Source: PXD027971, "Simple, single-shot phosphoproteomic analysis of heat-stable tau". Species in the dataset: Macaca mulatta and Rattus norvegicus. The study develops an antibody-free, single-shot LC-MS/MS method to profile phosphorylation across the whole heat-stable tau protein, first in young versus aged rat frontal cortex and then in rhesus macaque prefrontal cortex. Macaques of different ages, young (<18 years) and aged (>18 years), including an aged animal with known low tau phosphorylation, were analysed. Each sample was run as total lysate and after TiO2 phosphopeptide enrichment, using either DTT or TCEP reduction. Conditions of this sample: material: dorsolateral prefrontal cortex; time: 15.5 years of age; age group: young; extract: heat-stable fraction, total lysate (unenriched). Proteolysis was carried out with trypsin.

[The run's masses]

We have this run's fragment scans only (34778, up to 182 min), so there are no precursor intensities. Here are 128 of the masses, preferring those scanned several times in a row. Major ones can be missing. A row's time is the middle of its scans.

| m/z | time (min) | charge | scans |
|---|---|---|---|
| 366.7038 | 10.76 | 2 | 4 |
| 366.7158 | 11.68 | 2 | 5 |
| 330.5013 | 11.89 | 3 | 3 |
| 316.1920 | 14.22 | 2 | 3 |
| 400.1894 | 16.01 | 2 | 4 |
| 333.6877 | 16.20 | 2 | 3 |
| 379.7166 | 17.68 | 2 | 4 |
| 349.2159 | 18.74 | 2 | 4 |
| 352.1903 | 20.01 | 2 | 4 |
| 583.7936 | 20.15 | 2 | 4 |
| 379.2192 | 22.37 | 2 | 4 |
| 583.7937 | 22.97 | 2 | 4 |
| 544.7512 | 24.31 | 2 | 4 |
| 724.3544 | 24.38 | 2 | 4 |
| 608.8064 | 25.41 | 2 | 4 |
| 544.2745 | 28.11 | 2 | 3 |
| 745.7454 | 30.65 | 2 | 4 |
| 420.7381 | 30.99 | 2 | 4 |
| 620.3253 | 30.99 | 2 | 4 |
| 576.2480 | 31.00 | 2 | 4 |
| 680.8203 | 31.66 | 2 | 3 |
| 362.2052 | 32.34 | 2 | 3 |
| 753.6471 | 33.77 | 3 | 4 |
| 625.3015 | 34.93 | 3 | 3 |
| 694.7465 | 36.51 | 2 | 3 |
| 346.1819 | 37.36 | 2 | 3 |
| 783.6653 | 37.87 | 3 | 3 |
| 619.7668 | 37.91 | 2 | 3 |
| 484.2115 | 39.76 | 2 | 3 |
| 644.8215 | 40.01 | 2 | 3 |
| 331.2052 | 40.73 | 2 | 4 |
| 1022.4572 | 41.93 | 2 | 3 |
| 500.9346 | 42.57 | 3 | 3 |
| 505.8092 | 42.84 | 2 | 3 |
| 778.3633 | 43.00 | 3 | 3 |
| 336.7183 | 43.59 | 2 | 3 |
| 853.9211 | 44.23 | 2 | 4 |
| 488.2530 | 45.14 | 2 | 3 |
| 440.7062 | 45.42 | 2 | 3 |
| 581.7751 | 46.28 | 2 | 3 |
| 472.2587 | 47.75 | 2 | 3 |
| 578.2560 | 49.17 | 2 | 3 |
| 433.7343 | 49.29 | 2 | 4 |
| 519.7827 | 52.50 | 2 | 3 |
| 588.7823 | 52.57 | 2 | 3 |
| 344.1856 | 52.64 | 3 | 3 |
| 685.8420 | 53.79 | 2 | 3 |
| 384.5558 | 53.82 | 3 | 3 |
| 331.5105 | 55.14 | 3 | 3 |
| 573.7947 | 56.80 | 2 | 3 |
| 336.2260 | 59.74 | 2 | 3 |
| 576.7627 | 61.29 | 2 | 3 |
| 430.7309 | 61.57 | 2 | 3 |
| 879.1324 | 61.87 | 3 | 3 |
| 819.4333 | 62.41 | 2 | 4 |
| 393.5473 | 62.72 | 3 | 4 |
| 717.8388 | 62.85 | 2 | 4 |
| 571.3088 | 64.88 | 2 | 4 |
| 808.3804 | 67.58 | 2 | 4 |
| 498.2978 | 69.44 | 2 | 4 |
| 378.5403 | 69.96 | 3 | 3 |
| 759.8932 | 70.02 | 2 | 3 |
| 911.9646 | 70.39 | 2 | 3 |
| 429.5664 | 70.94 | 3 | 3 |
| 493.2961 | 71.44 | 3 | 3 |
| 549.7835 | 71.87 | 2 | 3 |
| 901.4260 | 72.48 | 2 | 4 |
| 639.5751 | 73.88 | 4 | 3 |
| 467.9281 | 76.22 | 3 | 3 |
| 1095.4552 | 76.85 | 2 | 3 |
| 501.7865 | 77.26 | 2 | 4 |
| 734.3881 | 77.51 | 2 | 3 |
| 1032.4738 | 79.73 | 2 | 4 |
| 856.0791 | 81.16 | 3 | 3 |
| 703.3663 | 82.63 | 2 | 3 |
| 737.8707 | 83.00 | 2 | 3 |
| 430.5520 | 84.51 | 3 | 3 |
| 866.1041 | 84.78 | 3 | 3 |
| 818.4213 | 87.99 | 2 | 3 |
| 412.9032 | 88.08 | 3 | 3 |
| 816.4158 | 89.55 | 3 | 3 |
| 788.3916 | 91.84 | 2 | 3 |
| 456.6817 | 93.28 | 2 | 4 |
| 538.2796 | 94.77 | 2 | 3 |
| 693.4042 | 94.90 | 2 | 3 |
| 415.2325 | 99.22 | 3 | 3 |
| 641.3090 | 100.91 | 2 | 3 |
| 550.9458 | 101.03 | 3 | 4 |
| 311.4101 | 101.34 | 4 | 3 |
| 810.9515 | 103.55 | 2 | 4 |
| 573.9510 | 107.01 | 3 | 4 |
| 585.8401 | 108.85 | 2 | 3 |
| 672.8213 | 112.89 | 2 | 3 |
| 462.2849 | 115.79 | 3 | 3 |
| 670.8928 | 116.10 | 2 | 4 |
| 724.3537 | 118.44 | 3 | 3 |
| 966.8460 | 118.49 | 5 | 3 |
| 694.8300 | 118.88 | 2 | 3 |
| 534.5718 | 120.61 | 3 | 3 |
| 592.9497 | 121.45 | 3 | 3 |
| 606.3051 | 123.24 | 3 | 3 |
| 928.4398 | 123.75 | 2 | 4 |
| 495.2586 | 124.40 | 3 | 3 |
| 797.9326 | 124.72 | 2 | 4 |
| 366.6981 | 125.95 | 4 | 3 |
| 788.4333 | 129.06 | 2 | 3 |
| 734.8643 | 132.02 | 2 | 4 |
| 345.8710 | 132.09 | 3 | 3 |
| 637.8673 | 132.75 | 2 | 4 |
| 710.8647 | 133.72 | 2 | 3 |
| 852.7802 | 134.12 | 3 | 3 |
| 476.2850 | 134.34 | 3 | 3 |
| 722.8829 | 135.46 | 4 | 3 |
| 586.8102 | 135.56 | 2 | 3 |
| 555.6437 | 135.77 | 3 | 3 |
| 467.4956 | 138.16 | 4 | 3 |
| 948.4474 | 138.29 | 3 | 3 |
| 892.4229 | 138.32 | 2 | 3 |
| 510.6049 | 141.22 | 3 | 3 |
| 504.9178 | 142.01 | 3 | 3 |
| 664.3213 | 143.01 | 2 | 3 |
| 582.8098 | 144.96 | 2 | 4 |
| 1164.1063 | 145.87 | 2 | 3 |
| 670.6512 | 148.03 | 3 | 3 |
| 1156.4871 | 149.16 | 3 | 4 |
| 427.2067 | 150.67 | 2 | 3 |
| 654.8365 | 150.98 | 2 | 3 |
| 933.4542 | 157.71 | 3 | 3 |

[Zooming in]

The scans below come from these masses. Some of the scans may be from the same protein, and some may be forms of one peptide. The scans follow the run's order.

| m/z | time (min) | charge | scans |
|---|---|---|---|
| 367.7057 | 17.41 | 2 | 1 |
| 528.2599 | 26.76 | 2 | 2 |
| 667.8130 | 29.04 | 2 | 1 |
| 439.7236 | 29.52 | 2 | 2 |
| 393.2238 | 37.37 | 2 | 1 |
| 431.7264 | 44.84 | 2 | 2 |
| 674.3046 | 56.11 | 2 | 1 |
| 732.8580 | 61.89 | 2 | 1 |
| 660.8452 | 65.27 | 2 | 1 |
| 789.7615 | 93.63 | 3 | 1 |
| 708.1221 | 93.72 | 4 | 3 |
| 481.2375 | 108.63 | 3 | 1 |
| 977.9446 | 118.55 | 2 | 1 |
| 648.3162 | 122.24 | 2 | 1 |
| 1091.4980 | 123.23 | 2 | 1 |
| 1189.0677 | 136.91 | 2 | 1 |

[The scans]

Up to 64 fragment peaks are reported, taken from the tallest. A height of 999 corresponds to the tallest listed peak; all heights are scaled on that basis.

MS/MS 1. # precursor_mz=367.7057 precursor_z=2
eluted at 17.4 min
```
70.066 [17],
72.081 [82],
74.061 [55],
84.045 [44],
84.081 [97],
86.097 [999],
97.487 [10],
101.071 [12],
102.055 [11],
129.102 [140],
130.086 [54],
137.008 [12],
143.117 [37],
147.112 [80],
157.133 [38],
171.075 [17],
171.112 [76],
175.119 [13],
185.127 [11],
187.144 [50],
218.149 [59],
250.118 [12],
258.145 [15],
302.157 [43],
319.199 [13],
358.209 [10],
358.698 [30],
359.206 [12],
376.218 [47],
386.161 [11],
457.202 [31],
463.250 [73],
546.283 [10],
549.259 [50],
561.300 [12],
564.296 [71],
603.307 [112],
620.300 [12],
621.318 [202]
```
Explained peaks: y1 +K 147.11, y2 +A 218.15, y3 +T 319.20, y4 +G 376.22, y5 +S 463.25, y6 +T 564.30, y7 +G 621.32, b2 +LG 171.11, y1-H2O 129.10, y1-NH3 130.09, y4-H2O 358.21, y6-H2O 546.28, y7-H2O 603.31, y7-H2O^2 302.16, a2 143.12, precursor-H2O^2 358.70, imm T 74.06, imm K-NH3 84.08, imm L/I 86.10
Candidates:
* LGTSGTAK (very strong)

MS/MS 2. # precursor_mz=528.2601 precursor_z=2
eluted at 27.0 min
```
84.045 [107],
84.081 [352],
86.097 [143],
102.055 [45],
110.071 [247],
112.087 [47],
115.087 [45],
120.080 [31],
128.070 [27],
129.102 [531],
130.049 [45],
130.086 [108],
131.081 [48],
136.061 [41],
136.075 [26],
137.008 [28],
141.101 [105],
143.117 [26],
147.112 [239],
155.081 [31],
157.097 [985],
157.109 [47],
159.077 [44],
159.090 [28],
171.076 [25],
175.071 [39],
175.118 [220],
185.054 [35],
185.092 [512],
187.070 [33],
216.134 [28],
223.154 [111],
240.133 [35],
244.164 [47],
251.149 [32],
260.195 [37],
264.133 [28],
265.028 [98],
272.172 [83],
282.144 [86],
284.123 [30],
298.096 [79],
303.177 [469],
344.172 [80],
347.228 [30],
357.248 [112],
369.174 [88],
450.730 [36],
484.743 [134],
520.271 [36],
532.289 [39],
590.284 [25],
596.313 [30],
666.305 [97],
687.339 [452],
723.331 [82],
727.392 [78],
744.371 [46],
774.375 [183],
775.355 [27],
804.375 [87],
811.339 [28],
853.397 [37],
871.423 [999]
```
Explained peaks: y1 +R 175.12, y2 +Q 303.18, y5 +ATD 590.28, y6 +P 687.34, y6^2 344.17, y7 +S 774.38, y8 +P 871.42, y9^2 +P 484.74, b2 +SP 185.09, b3 +P 282.14, b4 +S 369.17, y1-H2O 157.11, b3-H2O 264.13, a2 157.10, imm Q-NH3 84.05, imm R-NH3 112.09
Candidates:
* SPPSPATDQR (very strong)

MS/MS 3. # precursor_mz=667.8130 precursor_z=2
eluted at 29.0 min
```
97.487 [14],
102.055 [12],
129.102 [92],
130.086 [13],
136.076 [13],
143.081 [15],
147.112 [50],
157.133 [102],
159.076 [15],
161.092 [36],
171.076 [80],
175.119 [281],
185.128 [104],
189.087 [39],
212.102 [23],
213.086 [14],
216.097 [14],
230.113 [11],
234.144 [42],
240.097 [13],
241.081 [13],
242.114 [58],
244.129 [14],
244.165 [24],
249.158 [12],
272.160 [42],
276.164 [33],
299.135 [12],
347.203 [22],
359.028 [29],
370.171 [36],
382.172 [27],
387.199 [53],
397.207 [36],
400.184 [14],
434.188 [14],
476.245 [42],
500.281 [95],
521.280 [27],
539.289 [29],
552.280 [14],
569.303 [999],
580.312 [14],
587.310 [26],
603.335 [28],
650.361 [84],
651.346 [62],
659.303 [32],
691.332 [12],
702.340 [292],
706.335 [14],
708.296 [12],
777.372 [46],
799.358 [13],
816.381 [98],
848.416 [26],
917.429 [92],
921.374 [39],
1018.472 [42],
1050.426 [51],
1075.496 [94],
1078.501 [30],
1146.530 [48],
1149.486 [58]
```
Explained peaks: y1 +R 175.12, y2 +T 276.16, y3 +A 347.20, y4 +E 476.25, y6 +PE 702.34, y7 +N 816.38, y8 +T 917.43, y9 +T 1018.47, y10 +G 1075.50, y11 +A 1146.53, b2 +TS 189.09, y7-NH3 799.36, b2-H2O 171.08, b3-H2O 242.11, b4-H2O 299.14, b5-H2O 400.18, a2 161.09, precursor-NH3^2 659.30, int AGT-H2O 212.10, int SAG 216.10, int AGT 230.11, imm E 102.06
Candidates:
* TSAGTTNPEEATR (very strong)

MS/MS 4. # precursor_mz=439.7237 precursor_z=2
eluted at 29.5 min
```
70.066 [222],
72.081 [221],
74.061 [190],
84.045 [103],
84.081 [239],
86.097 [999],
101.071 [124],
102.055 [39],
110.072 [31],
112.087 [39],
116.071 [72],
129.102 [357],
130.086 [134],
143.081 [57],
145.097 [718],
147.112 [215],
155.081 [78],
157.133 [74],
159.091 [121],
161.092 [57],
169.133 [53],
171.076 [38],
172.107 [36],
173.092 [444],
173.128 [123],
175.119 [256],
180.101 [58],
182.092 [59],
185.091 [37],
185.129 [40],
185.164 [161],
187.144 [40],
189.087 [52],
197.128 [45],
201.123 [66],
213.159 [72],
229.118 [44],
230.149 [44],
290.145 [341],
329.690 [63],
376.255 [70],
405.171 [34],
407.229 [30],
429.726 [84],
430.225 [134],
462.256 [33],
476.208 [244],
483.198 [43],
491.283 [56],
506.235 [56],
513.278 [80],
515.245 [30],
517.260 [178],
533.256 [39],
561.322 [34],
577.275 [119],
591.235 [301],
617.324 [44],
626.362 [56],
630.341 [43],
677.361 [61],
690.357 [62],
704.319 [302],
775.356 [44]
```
Explained peaks: y1 +R 175.12, y4 +M(+15.99)SP 506.24, y5 +A 577.28, y6 +L 690.36, b2 +ST 189.09, b7 704.32, y5-CH4SO 513.28, y6-CH4SO 626.36, b2-H2O 171.08, a2 161.09, imm P 70.07, imm T 74.06, imm L/I 86.10, imm R-NH3 112.09
Candidates:
* STLAM(+15.99)SPR (strong)
Probably co-isolated: TALDADDR [z=2] - b2 173.09, y2 290.15, y3 405.17, y4 476.21, y5 591.24, y7 775.36

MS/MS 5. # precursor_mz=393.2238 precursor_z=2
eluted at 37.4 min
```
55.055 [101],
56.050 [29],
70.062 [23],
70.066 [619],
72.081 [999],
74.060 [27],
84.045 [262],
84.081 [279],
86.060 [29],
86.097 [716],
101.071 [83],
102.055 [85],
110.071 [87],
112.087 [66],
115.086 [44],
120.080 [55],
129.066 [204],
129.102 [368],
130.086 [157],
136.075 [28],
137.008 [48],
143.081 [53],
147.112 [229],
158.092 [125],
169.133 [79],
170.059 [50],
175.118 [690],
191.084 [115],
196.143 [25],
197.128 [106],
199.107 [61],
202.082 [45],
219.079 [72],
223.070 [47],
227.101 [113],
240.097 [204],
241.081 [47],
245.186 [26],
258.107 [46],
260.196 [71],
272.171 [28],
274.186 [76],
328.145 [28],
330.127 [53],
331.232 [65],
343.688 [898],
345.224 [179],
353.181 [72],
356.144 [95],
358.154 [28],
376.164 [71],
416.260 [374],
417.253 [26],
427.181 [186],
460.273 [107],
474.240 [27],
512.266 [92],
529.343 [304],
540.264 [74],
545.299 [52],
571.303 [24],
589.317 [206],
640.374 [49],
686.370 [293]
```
Explained peaks: y1 +K 147.11, y2 +L 260.20, y3 +A 331.23, y4 +E 460.27, y5 +E 589.32, y6 +P 686.37, y6^2 343.69, b2 +VP 197.13, y1-H2O 129.10, y1-NH3 130.09, y5-H2O 571.30, a2 169.13, int PE-CO 199.11, int PE 227.10, int EEA 330.13, int PEE 356.14, int PEEA 427.18, int PEEAL 540.26, imm P 70.07, imm V 72.08, imm E-H2O 84.05, imm K-NH3 84.08, imm L/I 86.10, imm E 102.06
Candidates:
* VPEEALK (strong)

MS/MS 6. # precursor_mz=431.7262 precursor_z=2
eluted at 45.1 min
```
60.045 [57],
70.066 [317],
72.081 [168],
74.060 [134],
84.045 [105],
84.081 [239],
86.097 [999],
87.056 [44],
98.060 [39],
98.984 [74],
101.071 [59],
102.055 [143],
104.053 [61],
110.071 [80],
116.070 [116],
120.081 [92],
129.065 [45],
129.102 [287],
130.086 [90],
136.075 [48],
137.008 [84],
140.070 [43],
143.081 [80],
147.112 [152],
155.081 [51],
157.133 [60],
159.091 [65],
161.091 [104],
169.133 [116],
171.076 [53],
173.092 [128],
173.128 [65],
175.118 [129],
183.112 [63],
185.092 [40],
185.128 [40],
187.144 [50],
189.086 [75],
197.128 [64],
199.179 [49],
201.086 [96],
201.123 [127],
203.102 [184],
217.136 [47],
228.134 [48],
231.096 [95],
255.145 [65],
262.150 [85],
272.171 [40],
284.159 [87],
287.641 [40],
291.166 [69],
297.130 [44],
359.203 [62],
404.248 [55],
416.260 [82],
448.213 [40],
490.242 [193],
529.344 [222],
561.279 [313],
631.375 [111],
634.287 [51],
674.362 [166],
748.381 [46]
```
Compared with scan 4, this peptide measures about 16.00 Da lighter. Shared peaks include scan 4's b2 and y1. Moved by the same mass: that scan's y4 to 490.24, y5 to 561.28, y6 to 674.36.
Explained peaks: y1 +R 175.12, y2 +P 272.17, y3 +S 359.20, y4 +M 490.24, y5 +A 561.28, y6 +L 674.36, b2 +ST 189.09, y2-NH3 255.15, b2-H2O 171.08, b3-H2O 284.16, a1 60.05, a2 161.09, imm P 70.07, imm T 74.06, imm L/I 86.10, imm M 104.05
Candidates:
* STLAMSPR (very strong)

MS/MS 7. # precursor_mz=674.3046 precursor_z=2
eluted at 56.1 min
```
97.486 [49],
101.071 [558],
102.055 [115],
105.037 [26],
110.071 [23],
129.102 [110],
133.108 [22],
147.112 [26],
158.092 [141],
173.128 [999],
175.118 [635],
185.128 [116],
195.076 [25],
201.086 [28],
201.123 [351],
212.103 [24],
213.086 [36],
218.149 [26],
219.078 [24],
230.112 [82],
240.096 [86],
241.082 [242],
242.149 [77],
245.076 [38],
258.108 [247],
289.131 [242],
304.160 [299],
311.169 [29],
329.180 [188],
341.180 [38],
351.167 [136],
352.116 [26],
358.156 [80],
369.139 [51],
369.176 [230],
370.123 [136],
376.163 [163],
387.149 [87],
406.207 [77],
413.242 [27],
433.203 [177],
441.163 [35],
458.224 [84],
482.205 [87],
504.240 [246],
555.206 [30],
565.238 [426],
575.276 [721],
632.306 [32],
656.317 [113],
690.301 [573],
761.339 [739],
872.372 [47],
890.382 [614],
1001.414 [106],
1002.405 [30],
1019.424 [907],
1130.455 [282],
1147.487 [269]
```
Explained peaks: no ion series assigned
Candidates: unassigned

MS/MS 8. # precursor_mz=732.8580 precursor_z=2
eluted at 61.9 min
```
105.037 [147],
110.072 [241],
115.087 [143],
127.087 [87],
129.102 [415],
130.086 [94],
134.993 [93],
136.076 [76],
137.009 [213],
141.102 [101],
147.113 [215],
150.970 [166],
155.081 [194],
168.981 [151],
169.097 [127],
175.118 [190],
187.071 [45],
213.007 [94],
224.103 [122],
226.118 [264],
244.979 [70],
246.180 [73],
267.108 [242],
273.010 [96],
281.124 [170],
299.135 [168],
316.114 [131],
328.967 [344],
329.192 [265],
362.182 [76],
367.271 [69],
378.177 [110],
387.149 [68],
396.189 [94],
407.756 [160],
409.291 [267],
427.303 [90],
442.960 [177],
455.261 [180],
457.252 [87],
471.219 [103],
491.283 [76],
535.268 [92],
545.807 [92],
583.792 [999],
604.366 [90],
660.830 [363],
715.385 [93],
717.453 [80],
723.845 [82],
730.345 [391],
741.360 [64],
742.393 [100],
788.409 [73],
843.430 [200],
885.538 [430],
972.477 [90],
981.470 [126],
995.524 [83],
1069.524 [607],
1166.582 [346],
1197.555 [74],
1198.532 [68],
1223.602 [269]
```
Explained peaks: y1 +R 175.12, y3 +PG 329.19, y4 +Q 457.25, y7 +GSE 730.35, y8 +L 843.43, y9 +E 972.48, y10 +P 1069.52, y10^2 535.27, y11 +P 1166.58, y11^2 583.79, y12 +G 1223.60, y13^2 +P 660.83, b4 299.14, b5 +P 396.19, b3-H2O 224.10, b4-H2O 281.12, b5-H2O 378.18, precursor-H2O^2 723.85, int GP-CO 127.09, int GP 155.08, int QP 226.12
Candidates:
* SGPGPPELGSEQPGR (very strong)

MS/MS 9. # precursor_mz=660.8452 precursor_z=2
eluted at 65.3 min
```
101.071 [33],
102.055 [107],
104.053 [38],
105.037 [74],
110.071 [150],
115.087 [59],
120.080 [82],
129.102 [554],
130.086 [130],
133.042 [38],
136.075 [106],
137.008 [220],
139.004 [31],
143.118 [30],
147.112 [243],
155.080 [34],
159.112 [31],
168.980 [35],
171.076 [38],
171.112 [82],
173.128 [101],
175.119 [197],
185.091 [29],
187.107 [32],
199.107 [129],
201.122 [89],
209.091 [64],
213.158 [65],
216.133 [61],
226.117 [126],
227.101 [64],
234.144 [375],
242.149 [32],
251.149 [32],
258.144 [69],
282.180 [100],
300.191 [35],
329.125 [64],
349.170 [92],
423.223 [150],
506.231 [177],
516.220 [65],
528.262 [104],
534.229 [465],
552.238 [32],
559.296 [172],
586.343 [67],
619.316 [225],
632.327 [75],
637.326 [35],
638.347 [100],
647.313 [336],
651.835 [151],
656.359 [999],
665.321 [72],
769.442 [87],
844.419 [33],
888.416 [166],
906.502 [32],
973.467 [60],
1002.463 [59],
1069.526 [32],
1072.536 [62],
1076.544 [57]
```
Explained peaks: y1 +K 147.11, y2 +S 234.14, y3 +D 349.17, y6 +PPL 656.36, y7 +I 769.44, y8 +H 906.50, b2 +EP 227.10, b5 +STH 552.24, b6 +I 665.32, y1-H2O 129.10, y1-NH3 130.09, y2-H2O 216.13, y6-H2O 638.35, b2-H2O 209.09, b5-H2O 534.23, b6-H2O 647.31, b10-H2O 1069.53, a1 102.06, a2 199.11, a6 637.33, precursor-H2O^2 651.84, int PS 185.09, int HI 251.15, int PPLD 423.22, imm H 110.07
Candidates:
* EPSTHIPPLDSK (very strong)

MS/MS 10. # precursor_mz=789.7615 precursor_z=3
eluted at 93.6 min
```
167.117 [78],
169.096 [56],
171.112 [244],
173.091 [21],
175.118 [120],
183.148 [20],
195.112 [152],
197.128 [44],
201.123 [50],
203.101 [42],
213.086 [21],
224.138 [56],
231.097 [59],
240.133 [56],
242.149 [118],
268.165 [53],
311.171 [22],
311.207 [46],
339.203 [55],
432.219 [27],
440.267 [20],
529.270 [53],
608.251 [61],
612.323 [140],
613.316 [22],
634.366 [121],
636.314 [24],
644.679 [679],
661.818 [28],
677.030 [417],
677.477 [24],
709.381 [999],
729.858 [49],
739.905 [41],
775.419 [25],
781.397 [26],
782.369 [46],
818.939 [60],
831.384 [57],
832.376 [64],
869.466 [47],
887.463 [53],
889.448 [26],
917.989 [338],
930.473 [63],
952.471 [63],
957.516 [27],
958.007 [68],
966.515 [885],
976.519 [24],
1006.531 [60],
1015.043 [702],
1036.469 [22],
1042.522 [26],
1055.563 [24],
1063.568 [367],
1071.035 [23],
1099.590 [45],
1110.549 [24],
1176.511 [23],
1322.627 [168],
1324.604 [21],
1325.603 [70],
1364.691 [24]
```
Explained peaks: y1 +R 175.12, y6 634.37, y14^2 739.91, y15^2 +A 775.42, y16^2 +S 818.94, y17^2 +T 869.47, y18^2 +P 917.99, y19^2 +P 966.52, y20^2 +P 1015.04, y21^2 +P 1063.57, y21^3 709.38, b2 +GL 171.11, b3 +A 242.15, b4 +P 339.20, y19-H2O^2 957.52, y19-NH3^2 958.01, y20-NH3^2 1006.53, b3-H2O 224.14, a4 311.21, int PP-CO 167.12, int AP 169.10, int PP 195.11, int SL 201.12
Candidates:
* GLAPPPPTSASSSLLSNRPPPPAR (very strong)

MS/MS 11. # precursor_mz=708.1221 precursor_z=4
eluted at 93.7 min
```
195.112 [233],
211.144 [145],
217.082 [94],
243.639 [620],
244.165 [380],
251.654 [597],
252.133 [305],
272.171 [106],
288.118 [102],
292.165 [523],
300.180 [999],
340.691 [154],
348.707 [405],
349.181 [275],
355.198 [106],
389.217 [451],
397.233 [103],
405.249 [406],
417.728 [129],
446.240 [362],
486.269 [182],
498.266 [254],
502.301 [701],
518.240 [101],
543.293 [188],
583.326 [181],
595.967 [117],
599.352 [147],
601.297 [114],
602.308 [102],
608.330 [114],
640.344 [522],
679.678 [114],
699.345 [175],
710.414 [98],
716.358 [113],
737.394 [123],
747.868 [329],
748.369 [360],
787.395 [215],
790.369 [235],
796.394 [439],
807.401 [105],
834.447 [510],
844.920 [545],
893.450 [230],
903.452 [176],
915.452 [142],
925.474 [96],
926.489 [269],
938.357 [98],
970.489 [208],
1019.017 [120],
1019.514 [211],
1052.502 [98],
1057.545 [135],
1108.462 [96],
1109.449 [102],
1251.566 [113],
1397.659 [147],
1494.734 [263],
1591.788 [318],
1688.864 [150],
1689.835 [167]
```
Explained peaks: y2 +PK 244.17, y5 +TEQ 602.31, y6 +N 716.36, y7 +A 787.40, y8 +Q 915.45, y9 +H 1052.50, y12 +PTF 1397.66, y12^2 699.35, y13 +P 1494.73, y13^2 747.87, y14 +P 1591.79, y14^2 796.39, y15^2 +P 844.92, y16^2 +P 893.45, y16^3 595.97, y18^2 +PG 970.49, y19^2 +P 1019.02, y19^3 679.68, b2 +PI 211.14, b4 +PP 405.25, b5 +P 502.30, b6 +P 599.35, y3-NH3 355.20, y9-NH3^2 518.24, int PPG 252.13, int PPP 292.17, int PPPP 389.22, int PPPPG 446.24, int PPPPP 486.27, int PPPPPG 543.29, int PPPPPP 583.33, y13^2 M+1 748.37, y19^2 M+1 1019.51
Candidates:
* PIPPPPPPPPGPPPPPTFHQANTEQPK (very strong)

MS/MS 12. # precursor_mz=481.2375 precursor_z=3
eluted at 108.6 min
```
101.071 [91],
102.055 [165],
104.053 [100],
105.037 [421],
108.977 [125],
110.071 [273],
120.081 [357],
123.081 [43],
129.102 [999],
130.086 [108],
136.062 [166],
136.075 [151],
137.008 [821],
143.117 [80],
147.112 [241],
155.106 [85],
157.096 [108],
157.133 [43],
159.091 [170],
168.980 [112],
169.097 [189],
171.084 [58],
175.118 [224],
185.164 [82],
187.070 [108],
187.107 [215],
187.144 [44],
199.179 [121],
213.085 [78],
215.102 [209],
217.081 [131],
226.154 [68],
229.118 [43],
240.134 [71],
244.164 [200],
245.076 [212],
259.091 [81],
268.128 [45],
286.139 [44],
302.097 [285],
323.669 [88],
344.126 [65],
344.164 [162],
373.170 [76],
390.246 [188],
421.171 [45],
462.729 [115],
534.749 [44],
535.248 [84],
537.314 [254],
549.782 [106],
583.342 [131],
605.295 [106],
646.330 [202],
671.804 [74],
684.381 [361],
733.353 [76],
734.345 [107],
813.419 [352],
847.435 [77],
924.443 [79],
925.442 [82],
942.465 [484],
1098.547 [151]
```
Explained peaks: y1 +R 175.12, y3 +SK 390.25, y4 +F 537.31, y5 +F 684.38, y6 +E 813.42, y7 +E 942.47, y9 +GV 1098.55, y9^2 549.78, b2 +VD 215.10, y7-NH3 925.44, y7-H2O^2 462.73, y10-H2O^2 605.30, a2 187.11, int EGV-H2O 268.13, int EGV 286.14, int DEG 302.10, imm E 102.06, imm F 120.08
Candidates:
* VDEGVEEFFSKR (very strong)

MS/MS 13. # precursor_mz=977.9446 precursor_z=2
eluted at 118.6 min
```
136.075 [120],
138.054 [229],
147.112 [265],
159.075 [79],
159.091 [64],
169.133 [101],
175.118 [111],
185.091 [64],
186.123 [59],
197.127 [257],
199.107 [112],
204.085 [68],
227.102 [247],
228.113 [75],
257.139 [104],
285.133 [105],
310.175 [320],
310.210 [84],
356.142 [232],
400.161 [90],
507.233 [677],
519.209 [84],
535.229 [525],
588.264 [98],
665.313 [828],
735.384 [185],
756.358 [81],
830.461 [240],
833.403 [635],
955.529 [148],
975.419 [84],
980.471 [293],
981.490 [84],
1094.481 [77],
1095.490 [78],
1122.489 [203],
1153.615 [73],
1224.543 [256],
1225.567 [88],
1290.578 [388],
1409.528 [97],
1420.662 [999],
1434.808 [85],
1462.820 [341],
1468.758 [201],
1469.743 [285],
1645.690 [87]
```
Explained peaks: y1 +K 147.11, y2 +Y 310.18, y5 +PEE 665.31, y7 +PA 833.40, y8 +F 980.47, y9 +D 1095.49, y10 +E 1224.54, y12 +PV 1420.66, b4 535.23, b8 975.42, b9 +F 1122.49, b11 +PA 1290.58, a4 507.23, int PV-CO 169.13, int PV 197.13, int PE-CO 199.11, int PE 227.10, int FH-CO 257.14, int FH 285.13, int PEE 356.14, int PEEY 519.21, int PVEDF 588.26, imm Y 136.08
Candidates:
* YSFHPVEDFPAPEEYK (very strong)

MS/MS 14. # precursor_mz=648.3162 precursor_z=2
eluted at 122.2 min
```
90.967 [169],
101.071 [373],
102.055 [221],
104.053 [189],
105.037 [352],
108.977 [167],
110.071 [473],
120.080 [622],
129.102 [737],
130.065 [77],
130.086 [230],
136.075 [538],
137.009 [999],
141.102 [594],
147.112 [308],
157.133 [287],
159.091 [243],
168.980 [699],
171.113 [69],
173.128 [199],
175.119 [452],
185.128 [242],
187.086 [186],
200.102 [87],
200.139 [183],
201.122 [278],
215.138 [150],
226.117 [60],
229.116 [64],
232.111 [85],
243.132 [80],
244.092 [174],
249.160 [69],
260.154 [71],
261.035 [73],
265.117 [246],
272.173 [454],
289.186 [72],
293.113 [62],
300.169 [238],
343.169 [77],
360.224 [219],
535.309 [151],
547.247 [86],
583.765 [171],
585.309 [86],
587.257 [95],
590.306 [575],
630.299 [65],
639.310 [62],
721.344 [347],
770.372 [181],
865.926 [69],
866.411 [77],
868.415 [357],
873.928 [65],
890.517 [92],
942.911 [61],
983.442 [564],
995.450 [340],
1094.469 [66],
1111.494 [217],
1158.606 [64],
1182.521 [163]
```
Explained peaks: y1 +R 175.12, y5 590.31, y6 +M 721.34, y7 +F 868.42, y8 +D 983.44, y9 +Q 1111.49, y10 +A 1182.52, b2 +LA 185.13, y9-NH3 1094.47, y9-H2O^2 547.25, a2 157.13, precursor-H2O^2 639.31, imm Q 101.07, imm M 104.05, imm F 120.08
Candidates:
* LAQDFMAQCLR (very strong)

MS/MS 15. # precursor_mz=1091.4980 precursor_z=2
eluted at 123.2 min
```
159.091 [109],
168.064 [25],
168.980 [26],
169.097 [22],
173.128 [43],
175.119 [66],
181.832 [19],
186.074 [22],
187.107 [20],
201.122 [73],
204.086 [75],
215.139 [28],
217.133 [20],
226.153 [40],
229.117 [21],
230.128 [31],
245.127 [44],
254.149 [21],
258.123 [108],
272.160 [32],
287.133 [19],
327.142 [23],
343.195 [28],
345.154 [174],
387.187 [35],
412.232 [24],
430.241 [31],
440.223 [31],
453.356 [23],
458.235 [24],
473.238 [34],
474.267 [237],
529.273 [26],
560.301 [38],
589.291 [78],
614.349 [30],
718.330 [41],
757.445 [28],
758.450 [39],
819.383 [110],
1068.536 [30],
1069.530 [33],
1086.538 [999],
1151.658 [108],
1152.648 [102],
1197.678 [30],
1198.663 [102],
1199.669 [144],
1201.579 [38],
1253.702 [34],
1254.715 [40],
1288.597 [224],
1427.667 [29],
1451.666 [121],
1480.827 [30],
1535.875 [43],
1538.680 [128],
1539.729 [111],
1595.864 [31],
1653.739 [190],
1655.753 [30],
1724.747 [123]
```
Explained peaks: y1 +R 175.12, y4 +GLE 474.27, y5 +D 589.29, y6 +E 718.33, y7 +T 819.38, y10 +PGL 1086.54, y11 +D 1201.58, y12 +S 1288.60, y13 +Y 1451.67, y14 +S 1538.68, y15 +D 1653.74, y16 +A 1724.75, b2 +WA 258.12, b3 +S 345.15, b4 +L 458.24, b5 +A 529.27, y2-NH3 287.13, y10-H2O 1068.54, y10-NH3 1069.53, b3-H2O 327.14, b4-H2O 440.22, a2 230.13, a4 430.24, int SL-CO 173.13, int SL 201.12, int LT 215.14, int ASL-H2O 254.15, int ASL 272.16, int ASLA 343.20, int SLAD 387.19, imm W 159.09
Candidates:
* WASLADSYSDPGLTEDGLER (very strong)

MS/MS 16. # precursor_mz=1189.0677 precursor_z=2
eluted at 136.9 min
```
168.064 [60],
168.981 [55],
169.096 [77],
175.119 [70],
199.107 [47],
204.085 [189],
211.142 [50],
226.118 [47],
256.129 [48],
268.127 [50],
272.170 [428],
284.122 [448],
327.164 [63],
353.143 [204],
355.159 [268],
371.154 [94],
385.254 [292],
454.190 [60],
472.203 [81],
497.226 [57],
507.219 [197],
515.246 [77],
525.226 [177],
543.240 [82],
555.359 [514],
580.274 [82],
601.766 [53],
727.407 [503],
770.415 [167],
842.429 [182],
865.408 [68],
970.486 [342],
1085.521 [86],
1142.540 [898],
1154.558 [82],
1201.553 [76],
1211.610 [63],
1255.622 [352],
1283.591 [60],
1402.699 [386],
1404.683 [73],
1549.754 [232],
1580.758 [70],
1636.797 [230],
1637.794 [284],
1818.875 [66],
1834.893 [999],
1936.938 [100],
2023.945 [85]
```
Explained peaks: y1 +R 175.12, y2 +P 272.17, y3 +L 385.25, y5 +AV 555.36, y7 +GD 727.41, y8 +D 842.43, y9 +Q 970.49, y10 +D 1085.52, y11 +G 1142.54, y12 +I 1255.62, y13 +F 1402.70, y14 +F 1549.75, y15 +S 1636.80, y17 +PT 1834.89, b2 +AP 169.10, b3 +G 226.12, b4 +E 355.16, b6 +ST 543.24, b6-H2O 525.23, a4 327.16, a6 515.25, int TP 199.11, int LP 211.14, int PGE 284.12, int PGES 371.15, int PGEST 472.20, int PTSFF 580.27, y15 M+1 1637.79
Candidates:
* APGESTPTSFFIGDQDGDAVLPR (very strong)

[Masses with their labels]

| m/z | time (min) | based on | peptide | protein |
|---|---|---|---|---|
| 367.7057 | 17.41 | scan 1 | LGTSGTAK | Protein phosphatase 1 regulatory subunit 1A (A0A8J8XGA7) |
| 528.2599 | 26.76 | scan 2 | SPPSPATDQR | CARMIL2 |
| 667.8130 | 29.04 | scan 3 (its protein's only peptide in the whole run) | TSAGTTNPEEATR | MAP7 (rests on one peptide) |
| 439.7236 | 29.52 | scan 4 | STLAM(+15.99)SPR | Protein phosphatase 1 regulatory subunit 1A (A0A8J8XGA7) |
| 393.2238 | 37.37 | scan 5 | VPEEALK | FHA domain-containing protein (G7MWJ0) |
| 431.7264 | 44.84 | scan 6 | STLAMSPR | Protein phosphatase 1 regulatory subunit 1A (A0A8J8XGA7) |
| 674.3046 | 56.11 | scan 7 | not assigned | - |
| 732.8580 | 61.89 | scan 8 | SGPGPPELGSEQPGR | FHA domain-containing protein (G7MWJ0) |
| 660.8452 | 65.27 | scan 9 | EPSTHIPPLDSK | Protein phosphatase 1 regulatory subunit 1A (A0A8J8XGA7) |
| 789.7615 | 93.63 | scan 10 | GLAPPPPTSASSSLLSNRPPPPAR | WIPF2 |
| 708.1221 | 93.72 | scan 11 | PIPPPPPPPPGPPPPPTFHQANTEQPK | WIPF2 |
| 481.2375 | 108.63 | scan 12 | VDEGVEEFFSKR | CARMIL2 |
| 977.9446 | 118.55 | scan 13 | YSFHPVEDFPAPEEYK | WIPF2 |
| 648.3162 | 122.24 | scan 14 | LAQDFMAQCLR | FHA domain-containing protein (G7MWJ0) |
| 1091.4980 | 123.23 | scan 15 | WASLADSYSDPGLTEDGLER | FHA domain-containing protein (G7MWJ0) |
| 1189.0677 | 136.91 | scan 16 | APGESTPTSFFIGDQDGDAVLPR | FHA domain-containing protein (G7MWJ0) |

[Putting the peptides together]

- Scans 1, 4, 6 and 9: 3 peptides of Protein phosphatase 1 regulatory subunit 1A (EGK_03740, A0A8J8XGA7). These scans cover residues 62-69, 127-134 and 155-166 of its 171 residues.
- Scans 2 and 12: 2 peptides of Capping protein, Arp2/3 and myosin-I linker protein 2 (CARMIL2, A0A1D5QSG7). These scans cover residues 1057-1068 and 1421-1430 of its 1436 residues.
- Scans 5, 8, 14, 15 and 16: 5 peptides of FHA domain-containing protein (EGK_18602, G7MWJ0). These scans cover residues 105-111, 500-510, 666-685, 722-736 and 789-811 of its 1590 residues.
- Scans 10, 11 and 13: 3 peptides of WAS/WASL-interacting protein family member 2 (WIPF2, G7NI88). These scans cover residues 2-28, 293-316 and 400-415 of its 440 residues.